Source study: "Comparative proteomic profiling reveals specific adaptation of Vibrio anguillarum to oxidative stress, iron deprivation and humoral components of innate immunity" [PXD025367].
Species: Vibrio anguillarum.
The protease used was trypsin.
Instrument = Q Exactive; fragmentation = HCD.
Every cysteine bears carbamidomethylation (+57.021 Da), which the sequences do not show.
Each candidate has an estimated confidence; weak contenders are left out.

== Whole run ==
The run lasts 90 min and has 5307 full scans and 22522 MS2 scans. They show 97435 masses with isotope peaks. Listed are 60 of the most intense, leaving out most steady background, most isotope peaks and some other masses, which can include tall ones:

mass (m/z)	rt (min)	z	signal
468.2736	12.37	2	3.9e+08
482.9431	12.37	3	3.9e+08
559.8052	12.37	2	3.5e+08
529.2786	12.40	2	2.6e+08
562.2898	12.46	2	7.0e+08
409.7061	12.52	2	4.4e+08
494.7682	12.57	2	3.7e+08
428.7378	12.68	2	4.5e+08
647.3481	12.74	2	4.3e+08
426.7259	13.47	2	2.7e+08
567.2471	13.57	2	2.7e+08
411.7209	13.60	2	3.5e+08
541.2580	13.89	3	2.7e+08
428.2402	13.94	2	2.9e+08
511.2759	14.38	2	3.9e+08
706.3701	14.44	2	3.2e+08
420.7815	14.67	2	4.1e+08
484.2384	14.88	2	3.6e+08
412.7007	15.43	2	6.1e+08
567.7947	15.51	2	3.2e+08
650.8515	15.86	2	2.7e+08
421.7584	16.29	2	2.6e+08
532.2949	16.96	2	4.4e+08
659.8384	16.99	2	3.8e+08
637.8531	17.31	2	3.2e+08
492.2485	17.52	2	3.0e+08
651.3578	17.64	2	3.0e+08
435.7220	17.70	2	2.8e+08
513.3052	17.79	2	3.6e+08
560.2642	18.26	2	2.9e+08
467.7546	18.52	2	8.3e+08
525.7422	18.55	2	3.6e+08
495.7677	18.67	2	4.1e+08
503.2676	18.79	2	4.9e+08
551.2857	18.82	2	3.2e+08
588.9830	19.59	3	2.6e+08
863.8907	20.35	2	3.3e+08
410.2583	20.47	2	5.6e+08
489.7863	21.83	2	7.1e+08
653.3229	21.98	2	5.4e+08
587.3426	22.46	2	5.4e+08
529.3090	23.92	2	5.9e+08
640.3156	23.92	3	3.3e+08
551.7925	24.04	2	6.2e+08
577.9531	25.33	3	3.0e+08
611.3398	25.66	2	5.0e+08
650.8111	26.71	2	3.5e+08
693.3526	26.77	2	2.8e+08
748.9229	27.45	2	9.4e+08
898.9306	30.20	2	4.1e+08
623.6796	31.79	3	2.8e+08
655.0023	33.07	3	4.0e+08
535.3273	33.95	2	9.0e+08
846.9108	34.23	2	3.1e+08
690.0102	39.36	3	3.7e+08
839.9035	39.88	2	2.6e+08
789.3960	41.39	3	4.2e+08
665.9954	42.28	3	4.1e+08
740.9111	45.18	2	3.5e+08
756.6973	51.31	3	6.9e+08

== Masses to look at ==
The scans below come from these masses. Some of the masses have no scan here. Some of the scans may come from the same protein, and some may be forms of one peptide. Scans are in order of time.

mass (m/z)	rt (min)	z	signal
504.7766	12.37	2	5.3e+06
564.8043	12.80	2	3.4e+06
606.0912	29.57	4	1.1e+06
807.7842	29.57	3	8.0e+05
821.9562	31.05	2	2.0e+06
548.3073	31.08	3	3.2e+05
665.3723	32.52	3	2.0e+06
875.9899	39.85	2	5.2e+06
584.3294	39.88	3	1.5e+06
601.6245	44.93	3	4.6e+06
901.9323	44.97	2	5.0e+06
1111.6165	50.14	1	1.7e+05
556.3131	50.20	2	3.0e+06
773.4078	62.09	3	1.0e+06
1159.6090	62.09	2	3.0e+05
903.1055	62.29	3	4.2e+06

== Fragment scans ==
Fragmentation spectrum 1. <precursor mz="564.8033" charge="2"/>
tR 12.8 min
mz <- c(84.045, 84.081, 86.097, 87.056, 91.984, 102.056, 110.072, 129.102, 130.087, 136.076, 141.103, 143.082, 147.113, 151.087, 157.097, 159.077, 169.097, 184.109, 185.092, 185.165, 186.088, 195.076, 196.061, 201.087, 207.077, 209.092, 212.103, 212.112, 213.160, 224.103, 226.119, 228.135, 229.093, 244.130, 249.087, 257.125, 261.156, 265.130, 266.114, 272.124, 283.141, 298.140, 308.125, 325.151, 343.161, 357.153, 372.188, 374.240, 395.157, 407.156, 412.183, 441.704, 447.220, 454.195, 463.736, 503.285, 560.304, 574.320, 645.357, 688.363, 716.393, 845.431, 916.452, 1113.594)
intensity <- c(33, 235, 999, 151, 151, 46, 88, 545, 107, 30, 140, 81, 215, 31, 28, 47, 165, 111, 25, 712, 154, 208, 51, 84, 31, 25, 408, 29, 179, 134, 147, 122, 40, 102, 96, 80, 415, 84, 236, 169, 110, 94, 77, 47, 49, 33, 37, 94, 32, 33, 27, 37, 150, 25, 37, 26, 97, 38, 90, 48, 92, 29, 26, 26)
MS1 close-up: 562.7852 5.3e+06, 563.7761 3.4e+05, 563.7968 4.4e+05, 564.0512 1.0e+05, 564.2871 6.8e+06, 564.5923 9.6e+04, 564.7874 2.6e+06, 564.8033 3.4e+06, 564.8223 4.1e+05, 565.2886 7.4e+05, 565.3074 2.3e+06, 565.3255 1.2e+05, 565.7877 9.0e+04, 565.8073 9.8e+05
Rank 1: VLNNGALGENK, probability 80%
Source protein: Pyruvate kinase (pykF, A0A289G957), if the peptide is right
Matched peaks:
Imm-E-18 84.045
Imm-K-17 84.081
Imm-L/I 86.097
Imm-N 87.056
Imm-E 102.056
y1-18 129.102
y1-17 130.087
y1 147.113
a2 185.165
b2 213.160
y2-17 244.130
y2 261.156
internal-NNGA 357.153
y3-18 372.188
y4 447.220
y5 560.304
y7 688.363
y9 916.452

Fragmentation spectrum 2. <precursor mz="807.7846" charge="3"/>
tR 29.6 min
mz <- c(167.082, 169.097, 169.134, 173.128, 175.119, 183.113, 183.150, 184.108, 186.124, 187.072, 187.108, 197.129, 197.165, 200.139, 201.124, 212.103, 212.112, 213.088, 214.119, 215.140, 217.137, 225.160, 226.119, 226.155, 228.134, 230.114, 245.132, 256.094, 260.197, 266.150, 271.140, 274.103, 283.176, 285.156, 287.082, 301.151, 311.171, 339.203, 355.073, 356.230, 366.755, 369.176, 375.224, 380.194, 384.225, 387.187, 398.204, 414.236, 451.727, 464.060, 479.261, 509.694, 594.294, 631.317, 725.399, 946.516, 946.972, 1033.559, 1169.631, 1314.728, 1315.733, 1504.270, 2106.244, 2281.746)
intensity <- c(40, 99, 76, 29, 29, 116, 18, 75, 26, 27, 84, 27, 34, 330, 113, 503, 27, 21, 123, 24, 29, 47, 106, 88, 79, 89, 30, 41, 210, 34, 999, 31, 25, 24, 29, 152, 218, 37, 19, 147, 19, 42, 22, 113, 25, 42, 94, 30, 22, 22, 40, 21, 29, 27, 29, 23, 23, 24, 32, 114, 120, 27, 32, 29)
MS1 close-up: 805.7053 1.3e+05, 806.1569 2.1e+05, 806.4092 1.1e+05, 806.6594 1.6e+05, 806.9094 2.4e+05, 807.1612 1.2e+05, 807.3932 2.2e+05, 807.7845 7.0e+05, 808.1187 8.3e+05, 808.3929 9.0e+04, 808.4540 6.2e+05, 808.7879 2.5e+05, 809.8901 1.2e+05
Rank 1: GVNLPNVSVNLPALSEKDKADLK, probability 90%
Source protein: Pyruvate kinase (pykF, A0A289G957)
Matched peaks:
y2 260.197
b3 271.140
internal-NVS 301.151
internal-PNV 311.171
a4 356.230
y3 375.224
b4 384.225
internal-PNVS 398.204
internal-SVNL 414.236
y8 946.516
y9 1033.559
y12 1314.728
y12 M+1 1315.733

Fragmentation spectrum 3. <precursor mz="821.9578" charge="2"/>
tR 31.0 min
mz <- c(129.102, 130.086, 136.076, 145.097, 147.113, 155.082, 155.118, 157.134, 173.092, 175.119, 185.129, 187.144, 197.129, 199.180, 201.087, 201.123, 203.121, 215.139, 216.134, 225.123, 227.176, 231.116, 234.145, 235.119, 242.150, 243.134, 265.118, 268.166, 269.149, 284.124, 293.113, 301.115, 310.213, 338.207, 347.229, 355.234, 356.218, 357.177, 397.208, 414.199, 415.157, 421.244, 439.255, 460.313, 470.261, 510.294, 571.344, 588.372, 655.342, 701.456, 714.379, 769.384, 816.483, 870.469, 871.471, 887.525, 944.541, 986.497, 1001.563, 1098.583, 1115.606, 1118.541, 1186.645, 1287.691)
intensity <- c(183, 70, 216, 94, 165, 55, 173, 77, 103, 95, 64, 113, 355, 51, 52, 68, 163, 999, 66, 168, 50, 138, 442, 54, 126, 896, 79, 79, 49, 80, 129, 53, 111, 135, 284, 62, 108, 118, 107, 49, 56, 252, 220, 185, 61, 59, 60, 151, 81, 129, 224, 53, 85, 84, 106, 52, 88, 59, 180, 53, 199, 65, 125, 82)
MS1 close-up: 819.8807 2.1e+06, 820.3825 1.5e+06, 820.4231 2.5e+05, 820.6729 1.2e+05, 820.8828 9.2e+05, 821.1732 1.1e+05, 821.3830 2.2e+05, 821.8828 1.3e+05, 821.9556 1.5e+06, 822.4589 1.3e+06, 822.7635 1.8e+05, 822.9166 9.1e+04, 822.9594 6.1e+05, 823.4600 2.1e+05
Rank 1: ELLTANGGADIQIISK, probability 99%
Source protein: Pyruvate kinase (pykF, A0A289G957)
Matched peaks:
y1-18 129.102
y1-17 130.086
internal-TA-28 145.097
y1 147.113
internal-TA-18 155.082
internal-TA 173.092
internal-LL-28 199.180
internal-IS 201.123
a2 215.139
y2-18 216.134
b2-18 225.123
internal-LL 227.176
y2 234.145
internal-IQ 242.150
b2 243.134
internal-GGAD 301.115
b3-18 338.207
y3 347.229
internal-IQI 355.234
b3 356.218
internal-DIQ 357.177
b4-18 439.255
y4 460.313
internal-DIQI 470.261
b5-18 510.294
y5-17 571.344
y5 588.372
y6 701.456
y7 816.483
y8 887.525
y9 944.541
y10 1001.563
y11-17 1098.583
y11 1115.606
y12 1186.645
y13 1287.691

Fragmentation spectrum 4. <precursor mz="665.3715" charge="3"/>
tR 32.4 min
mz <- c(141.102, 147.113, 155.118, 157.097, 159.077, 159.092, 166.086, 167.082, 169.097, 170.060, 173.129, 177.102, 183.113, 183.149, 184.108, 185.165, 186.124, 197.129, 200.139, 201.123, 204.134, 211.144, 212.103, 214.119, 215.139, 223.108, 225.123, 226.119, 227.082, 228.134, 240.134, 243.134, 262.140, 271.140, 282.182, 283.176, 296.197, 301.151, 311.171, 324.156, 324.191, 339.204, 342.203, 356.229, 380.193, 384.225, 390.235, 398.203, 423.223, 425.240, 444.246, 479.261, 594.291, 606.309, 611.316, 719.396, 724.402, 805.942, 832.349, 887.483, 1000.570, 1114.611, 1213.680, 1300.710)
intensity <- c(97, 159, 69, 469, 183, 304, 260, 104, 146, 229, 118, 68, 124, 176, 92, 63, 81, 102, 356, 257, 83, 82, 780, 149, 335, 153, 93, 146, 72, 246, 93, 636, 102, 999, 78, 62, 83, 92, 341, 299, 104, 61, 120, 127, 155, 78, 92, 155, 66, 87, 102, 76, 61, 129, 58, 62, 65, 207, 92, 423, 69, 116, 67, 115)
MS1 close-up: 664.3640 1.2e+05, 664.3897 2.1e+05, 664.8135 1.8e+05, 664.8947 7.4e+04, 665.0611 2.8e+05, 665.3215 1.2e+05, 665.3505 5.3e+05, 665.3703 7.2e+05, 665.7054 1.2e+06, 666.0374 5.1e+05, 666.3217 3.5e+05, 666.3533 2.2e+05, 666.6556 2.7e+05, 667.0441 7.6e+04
Relative to scan 2, the neutral mass is about 427.24 Da lighter. Shared peaks include that scan's b3 and b4. Shifted by that mass: that scan's y9 to 606.309 (y5 here), y12 to 887.483 (y8 here).
Rank 1: GVNLPNVSVNLPALSEKDK, probability 99%
Source protein: Pyruvate kinase (pykF, A0A289G957)
Matched peaks:
y1 147.113
b2 157.097
y2 262.140
b3 271.140
internal-LPA 282.182
internal-NVS 301.151
internal-PNV 311.171
a4 356.229
b4 384.225
y3 390.235
internal-PNVS 398.203
y8^2+ 444.246
y5 606.309
internal-PNVSVN 611.316
y6 719.396
y15^2+ 805.942
y8 887.483
y9 1000.570
y10 1114.611
y11 1213.680
y12 1300.710

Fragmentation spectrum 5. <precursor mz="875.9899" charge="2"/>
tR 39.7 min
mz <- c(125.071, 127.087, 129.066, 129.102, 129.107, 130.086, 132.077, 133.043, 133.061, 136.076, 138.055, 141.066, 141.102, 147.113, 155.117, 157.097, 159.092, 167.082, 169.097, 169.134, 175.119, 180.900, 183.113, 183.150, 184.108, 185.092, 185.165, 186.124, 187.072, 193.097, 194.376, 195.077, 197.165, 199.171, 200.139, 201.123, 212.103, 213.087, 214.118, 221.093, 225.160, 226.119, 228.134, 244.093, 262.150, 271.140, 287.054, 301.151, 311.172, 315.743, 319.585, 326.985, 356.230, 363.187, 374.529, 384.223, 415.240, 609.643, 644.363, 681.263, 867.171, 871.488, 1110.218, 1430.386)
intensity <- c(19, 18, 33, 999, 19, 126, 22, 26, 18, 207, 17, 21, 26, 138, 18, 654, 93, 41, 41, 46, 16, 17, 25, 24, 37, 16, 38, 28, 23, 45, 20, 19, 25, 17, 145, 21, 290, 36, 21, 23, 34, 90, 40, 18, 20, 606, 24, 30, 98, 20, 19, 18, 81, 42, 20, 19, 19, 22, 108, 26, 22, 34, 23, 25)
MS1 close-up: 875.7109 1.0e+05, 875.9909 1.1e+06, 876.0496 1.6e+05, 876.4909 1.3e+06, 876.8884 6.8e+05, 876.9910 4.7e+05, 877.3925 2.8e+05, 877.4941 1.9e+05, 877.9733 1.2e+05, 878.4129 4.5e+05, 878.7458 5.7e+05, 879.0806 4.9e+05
Compared with scan 4, this peptide measures about 243.13 Da lighter. Recurring here: scan 4's b2, b3, b4 and y1. Moved by the same mass: scan 4's y5 to 363.187 (y3 here), y8 to 644.363 (y6 here), y10 to 871.488 (y8 here).
Rank 1: GVNLPNVSVNLPALSEK, probability 90%
Source protein: Pyruvate kinase (pykF, A0A289G957)
Matched peaks:
a2 129.102
y1-17 130.086
internal-PA-28 141.102
y1 147.113
b2 157.097
internal-PA 169.097
internal-LS-18 183.113
internal-PN-28 184.108
internal-VN-28 186.124
internal-NL-28 200.139
internal-LS 201.123
internal-PN 212.103
internal-VN 214.118
internal-NL 228.134
b3 271.140
internal-NVS 301.151
internal-PNV 311.172
a4 356.230
y3 363.187
b4 384.223
y6 644.363
y8 871.488

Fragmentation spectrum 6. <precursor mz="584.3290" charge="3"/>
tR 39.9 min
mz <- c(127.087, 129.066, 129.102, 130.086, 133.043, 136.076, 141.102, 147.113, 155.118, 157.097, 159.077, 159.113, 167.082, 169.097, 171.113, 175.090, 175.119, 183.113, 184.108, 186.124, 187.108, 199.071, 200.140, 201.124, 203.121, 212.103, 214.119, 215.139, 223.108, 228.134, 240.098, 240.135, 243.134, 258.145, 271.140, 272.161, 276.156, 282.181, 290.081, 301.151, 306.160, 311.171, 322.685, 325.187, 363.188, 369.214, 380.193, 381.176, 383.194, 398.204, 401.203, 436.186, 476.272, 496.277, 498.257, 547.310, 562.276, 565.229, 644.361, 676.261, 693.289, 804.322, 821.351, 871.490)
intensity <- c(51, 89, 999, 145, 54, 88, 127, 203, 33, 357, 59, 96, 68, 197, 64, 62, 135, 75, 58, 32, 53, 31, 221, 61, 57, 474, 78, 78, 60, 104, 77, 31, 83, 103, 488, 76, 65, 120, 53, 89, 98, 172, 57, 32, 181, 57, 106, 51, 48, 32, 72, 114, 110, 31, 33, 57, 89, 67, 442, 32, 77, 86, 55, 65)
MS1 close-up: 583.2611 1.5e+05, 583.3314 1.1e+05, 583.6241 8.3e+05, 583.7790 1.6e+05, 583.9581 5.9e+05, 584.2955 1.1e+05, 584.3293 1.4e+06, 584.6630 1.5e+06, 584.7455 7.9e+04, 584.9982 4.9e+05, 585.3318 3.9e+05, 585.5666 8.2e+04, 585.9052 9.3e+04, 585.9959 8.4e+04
The same neutral mass as scan 5, at another charge and at about the same time. Shared peaks include scan 5's b2, b3, y1, y3, y6 and y8.
Rank 1: GVNLPNVSVNLPALSEK, probability 99%
Source protein: Pyruvate kinase (pykF, A0A289G957)
Matched peaks:
a2 129.102
y1-17 130.086
internal-PA-28 141.102
y1 147.113
b2 157.097
internal-VS-28 159.113
internal-PA 169.097
internal-LS-18 183.113
internal-PN-28 184.108
internal-VN-28 186.124
internal-VS 187.108
internal-NL-28 200.140
internal-LS 201.124
internal-PN 212.103
internal-VN 214.119
internal-NL 228.134
y2-18 258.145
b3 271.140
y2 276.156
internal-LPA 282.181
internal-NVS 301.151
internal-PNV 311.171
y6^2+ 322.685
internal-NLP 325.187
y3 363.188
internal-PALS 369.214
internal-PNVS 398.204
y4 476.272
internal-PALSE 498.257
y5 547.310
y6 644.361
y8 871.490
Probable second peptide in the scan: TGLELIAMVQQECEK [z=3] - b2 159.077, b3 272.161, b4 401.203, y3 436.186, y4 565.229, y5 693.289, y6 821.351

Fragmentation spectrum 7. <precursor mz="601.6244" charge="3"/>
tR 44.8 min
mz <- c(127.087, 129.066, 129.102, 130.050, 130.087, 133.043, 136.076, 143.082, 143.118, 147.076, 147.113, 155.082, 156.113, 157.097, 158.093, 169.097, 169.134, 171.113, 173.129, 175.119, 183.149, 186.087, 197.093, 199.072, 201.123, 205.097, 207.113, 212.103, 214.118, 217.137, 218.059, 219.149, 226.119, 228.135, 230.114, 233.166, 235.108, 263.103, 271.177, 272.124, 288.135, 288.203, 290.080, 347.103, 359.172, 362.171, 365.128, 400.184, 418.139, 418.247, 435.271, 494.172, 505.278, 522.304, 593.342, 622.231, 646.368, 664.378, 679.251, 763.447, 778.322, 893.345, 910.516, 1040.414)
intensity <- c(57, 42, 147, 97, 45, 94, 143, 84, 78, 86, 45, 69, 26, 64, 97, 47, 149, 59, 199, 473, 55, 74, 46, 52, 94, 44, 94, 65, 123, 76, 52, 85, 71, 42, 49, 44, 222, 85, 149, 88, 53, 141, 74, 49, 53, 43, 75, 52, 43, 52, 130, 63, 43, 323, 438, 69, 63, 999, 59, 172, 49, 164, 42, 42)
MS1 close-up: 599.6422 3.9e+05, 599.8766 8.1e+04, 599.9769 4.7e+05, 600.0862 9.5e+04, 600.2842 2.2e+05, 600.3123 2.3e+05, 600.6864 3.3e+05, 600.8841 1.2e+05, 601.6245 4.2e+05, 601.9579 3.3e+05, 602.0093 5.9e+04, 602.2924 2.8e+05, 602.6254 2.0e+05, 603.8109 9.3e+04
Rank 1: FGCEQGVDFVAASFIR, probability 99%
Source protein: Pyruvate kinase (pykF, A0A289G957)
Matched peaks:
internal-GV-28 129.102
Imm-C(cam) 133.043
internal-AA 143.082
internal-VA-28 143.118
internal-GV 157.097
y1-17 158.093
internal-VA 171.113
y1 175.119
internal-QG 186.087
b2 205.097
internal-SF-28 207.113
internal-AAS-18 212.103
internal-GC 218.059
internal-AAS 230.114
internal-SF 235.108
internal-DF 263.103
y2-17 271.177
internal-GVD 272.124
y2 288.203
internal-CE 290.080
internal-GCE 347.103
internal-VDF 362.171
b3 365.128
internal-QGVD 400.184
internal-CEQ 418.139
y3-17 418.247
y3 435.271
b4 494.172
y4-17 505.278
y4 522.304
y5 593.342
b5 622.231
y6-18 646.368
y6 664.378
b6 679.251
y7 763.447
b7 778.322
b8 893.345
y8 910.516
b9 1040.414

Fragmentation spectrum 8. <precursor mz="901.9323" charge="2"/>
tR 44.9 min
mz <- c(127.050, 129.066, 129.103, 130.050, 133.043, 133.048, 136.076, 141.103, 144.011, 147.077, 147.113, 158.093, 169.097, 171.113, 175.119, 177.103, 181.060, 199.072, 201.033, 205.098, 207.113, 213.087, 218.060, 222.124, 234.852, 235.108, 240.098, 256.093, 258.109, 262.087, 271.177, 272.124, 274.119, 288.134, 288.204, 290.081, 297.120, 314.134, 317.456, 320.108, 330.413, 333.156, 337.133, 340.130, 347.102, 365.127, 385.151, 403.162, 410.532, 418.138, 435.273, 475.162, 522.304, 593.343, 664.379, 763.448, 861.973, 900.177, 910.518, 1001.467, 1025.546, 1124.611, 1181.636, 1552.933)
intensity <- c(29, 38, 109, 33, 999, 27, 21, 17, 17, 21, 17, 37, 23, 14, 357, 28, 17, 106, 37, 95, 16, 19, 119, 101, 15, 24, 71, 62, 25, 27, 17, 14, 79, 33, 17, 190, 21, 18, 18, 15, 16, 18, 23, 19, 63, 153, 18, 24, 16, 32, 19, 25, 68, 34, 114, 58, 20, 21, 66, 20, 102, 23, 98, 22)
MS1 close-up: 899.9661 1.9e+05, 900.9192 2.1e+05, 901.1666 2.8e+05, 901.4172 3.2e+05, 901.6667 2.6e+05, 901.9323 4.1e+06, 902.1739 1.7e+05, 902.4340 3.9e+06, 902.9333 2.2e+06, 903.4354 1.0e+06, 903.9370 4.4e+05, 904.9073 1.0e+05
Same neutral mass as scan 7, in a different charge state and at about the same time. Recurring here: that scan's y1, y2, y3, y4, y5, y6, y7 and y8.
Rank 1: FGCEQGVDFVAASFIR, probability 99%
Source protein: Pyruvate kinase (pykF, A0A289G957)
Matched peaks:
Imm-C(cam) 133.043
y1-17 158.093
y1 175.119
a2 177.103
b2 205.098
y2-17 271.177
internal-GVD 272.124
y2 288.204
a3 337.133
internal-GCE 347.102
b3 365.127
internal-CEQ 418.138
y3 435.273
internal-GCEQ 475.162
y4 522.304
y5 593.343
y6 664.379
y7 763.448
y8 910.518
y9 1025.546
y10 1124.611
y11 1181.636

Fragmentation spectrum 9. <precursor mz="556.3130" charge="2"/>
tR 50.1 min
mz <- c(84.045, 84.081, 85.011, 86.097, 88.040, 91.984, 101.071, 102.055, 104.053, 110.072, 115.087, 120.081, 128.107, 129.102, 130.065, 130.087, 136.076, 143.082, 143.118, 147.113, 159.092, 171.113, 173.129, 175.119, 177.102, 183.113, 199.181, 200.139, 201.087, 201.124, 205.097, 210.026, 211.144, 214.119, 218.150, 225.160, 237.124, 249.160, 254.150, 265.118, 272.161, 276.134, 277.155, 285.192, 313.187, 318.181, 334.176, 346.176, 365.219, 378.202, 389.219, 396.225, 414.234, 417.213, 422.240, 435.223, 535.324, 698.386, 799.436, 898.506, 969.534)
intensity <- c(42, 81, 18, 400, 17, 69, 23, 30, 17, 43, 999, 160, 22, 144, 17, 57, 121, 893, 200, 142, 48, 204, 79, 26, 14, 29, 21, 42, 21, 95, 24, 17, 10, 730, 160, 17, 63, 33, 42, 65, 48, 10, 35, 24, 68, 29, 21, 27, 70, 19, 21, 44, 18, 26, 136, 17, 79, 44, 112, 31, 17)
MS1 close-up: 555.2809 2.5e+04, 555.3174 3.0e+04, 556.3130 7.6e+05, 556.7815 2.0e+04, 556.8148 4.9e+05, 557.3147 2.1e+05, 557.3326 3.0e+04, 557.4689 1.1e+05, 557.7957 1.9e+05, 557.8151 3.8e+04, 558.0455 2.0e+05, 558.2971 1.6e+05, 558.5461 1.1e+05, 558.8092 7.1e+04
Rank 1: [Carbamyl]-VAVTYLGFAK, probability 90%
Source protein: Pyruvate kinase (pykF, A0A289G957)
Matched peaks:
Imm-K-17 84.081
Imm-L/I 86.097
a1 115.087
Imm-F 120.081
y1-18 129.102
y1-17 130.087
Imm-Y 136.076
b1 143.082
internal-AV-28 143.118
y1 147.113
internal-AV 171.113
internal-GF-28 177.102
y2-18 200.139
y2-17 201.124
internal-GF 205.097
b2 214.119
y2 218.150
internal-TY-28 237.124
internal-YL-28 249.160
internal-AVT-18 254.150
internal-TY 265.118
internal-AVT 272.161
internal-GFA 276.134
internal-YL 277.155
a3 285.192
b3 313.187
internal-LGF 318.181
internal-YLG 334.176
y3 365.219
internal-TYL 378.202
internal-LGFA 389.219
b4-18 396.225
b4 414.234
y4 422.240
internal-AVTY 435.223
y5 535.324
y6 698.386
y7 799.436
y8 898.506
y9 969.534

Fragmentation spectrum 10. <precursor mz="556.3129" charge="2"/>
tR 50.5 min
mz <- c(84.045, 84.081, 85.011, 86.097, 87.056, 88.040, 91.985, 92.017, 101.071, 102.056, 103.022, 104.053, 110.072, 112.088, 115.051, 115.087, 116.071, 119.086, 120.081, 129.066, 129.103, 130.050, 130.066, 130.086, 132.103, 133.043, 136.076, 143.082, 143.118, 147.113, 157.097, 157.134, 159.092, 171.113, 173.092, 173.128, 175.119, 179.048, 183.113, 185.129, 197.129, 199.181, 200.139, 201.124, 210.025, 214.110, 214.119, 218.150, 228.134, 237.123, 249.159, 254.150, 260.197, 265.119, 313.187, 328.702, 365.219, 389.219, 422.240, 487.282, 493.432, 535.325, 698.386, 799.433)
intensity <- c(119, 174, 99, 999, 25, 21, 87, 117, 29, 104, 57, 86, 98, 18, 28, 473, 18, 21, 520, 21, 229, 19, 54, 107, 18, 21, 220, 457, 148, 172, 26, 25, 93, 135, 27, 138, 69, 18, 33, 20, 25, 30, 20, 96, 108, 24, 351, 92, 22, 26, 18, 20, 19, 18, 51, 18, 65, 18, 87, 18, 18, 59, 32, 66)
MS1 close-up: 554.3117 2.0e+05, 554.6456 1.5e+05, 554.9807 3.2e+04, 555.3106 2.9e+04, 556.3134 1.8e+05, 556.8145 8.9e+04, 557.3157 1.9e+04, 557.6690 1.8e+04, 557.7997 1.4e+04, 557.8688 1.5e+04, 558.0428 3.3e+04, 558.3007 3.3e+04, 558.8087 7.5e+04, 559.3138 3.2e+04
Same precursor as scan 9 and at about the same time. The peaks in common include that scan's b3, y1, y2, y3, y4, y5, y6 and y7.
Rank 1: [Carbamyl]-VAVTYLGFAK, probability 90%
Source protein: Pyruvate kinase (pykF, A0A289G957)
Matched peaks:
Imm-K-17 84.081
Imm-L/I 86.097
a1 115.087
Imm-F 120.081
y1-18 129.103
y1-17 130.086
Imm-Y 136.076
b1 143.082
internal-AV-28 143.118
y1 147.113
internal-AV 171.113
y2-18 200.139
y2-17 201.124
b2 214.119
y2 218.150
internal-TY-28 237.123
internal-TY 265.119
b3 313.187
y3 365.219
internal-LGFA 389.219
y4 422.240
y5 535.325
y6 698.386
y7 799.433

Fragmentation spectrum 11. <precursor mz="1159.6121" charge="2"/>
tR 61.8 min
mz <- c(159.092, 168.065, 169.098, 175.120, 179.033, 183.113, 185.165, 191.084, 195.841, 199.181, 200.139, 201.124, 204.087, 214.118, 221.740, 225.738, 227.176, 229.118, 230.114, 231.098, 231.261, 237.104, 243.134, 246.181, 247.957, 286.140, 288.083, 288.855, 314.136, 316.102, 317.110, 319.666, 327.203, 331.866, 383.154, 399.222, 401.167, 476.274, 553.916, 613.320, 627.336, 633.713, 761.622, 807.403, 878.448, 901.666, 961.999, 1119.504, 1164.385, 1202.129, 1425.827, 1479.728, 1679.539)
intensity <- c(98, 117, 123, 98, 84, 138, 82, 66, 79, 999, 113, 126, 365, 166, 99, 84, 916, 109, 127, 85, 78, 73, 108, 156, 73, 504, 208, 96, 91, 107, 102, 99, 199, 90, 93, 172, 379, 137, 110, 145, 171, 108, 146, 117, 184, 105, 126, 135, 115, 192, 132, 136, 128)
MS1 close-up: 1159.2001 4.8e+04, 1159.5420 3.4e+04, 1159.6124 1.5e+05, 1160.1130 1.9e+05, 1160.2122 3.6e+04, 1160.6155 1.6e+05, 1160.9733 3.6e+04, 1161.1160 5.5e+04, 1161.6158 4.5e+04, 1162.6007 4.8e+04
Rank 1: ILVDDGLIEMEVIATTETEVK, probability 90%
Source protein: Pyruvate kinase (pykF, A0A289G957)
Matched peaks:
a2 199.181
b2 227.176
y2 246.181
internal-DGL 286.140
internal-DDG 288.083
internal-DGLI 399.222
internal-DDGL 401.167
y4 476.274
b6 613.320
y7 807.403
y8 878.448
y13 1479.728

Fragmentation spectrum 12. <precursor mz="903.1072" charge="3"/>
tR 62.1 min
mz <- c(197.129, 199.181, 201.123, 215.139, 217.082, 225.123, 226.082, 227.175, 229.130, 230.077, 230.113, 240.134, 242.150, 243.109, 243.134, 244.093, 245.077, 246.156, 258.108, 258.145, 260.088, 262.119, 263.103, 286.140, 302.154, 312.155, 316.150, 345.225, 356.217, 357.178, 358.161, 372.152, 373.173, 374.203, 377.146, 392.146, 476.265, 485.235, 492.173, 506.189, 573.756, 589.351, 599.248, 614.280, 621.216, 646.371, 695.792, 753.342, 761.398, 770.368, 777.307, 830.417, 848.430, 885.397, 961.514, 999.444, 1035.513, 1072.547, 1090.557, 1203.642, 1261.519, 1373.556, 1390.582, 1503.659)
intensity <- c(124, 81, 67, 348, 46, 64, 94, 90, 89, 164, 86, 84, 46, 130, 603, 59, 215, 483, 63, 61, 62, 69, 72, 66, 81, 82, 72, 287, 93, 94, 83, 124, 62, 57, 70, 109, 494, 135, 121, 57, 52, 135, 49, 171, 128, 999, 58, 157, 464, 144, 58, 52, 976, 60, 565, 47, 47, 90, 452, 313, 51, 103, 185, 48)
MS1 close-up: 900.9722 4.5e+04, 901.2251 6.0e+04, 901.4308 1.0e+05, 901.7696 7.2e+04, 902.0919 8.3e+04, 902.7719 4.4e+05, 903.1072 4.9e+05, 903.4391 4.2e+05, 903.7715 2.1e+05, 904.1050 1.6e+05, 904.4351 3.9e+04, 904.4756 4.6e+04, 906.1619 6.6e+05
Rank 1: IENQEGVDNFDEILELSDGIMVAR with an M+1 precursor, probability 99%
Source protein: Pyruvate kinase (pykF, A0A289G957)
Matched peaks:
internal-IL-28 199.181
internal-LS 201.123
a2 215.139
internal-DE-28 217.082
b2-18 225.123
internal-EN-18 226.082
internal-IL 227.175
y2-17 229.130
internal-DN 230.077
internal-QE-28 230.113
internal-NQ 243.109
b2 243.134
internal-EN 244.093
internal-DE 245.077
y2 246.156
internal-QE 258.108
internal-SDG 260.088
internal-NF 262.119
internal-FD 263.103
internal-EGV 286.140
internal-GIM 302.154
internal-LSD 316.150
y3 345.225
internal-EIL 356.217
b3 357.178
internal-DEI 358.161
internal-ENQ 372.152
internal-LSDG 373.173
internal-DNF 377.146
internal-FDE 392.146
y4 476.265
b4 485.235
internal-DNFD 492.173
internal-NFDE 506.189
y5 589.351
b5 614.280
y6 646.371
b7-17 753.342
y7 761.398
b7 770.368
y8-18 830.417
y8 848.430
b8 885.397
y9 961.514
b9 999.444
y10-18 1072.547
y10 1090.557
y11 1203.642
b12-17 1373.556
b12 1390.582
b13 1503.659

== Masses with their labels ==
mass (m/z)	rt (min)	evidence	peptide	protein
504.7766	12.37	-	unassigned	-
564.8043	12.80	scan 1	VLNNGALGENK (uncertain)	pykF, if the peptide is right
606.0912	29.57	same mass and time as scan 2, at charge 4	GVNLPNVSVNLPALSEKDKADLK	pykF
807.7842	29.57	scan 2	GVNLPNVSVNLPALSEKDKADLK	pykF
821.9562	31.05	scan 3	ELLTANGGADIQIISK	pykF
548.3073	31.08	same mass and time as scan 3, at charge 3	ELLTANGGADIQIISK	pykF
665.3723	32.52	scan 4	GVNLPNVSVNLPALSEKDK	pykF
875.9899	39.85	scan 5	GVNLPNVSVNLPALSEK	pykF
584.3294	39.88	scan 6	GVNLPNVSVNLPALSEK	pykF
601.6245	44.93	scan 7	FGCEQGVDFVAASFIR	pykF
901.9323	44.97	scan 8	FGCEQGVDFVAASFIR	pykF
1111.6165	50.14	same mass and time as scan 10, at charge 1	[Carbamyl]-VAVTYLGFAK	pykF
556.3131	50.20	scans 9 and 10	[Carbamyl]-VAVTYLGFAK	pykF
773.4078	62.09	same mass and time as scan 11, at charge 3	ILVDDGLIEMEVIATTETEVK	pykF
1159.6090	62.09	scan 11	ILVDDGLIEMEVIATTETEVK	pykF
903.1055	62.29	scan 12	IENQEGVDNFDEILELSDGIMVAR with an M+1 precursor	pykF

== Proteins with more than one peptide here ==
- Scans 2, 3, 4, 5, 6, 7, 8, 9, 10, 11 and 12: 8 peptides of Pyruvate kinase (pykF, A0A289G957). These scans cover residues 106-115, 123-143, 157-195 and 205-244 of its 470 residues. Scan 1 may belong here too.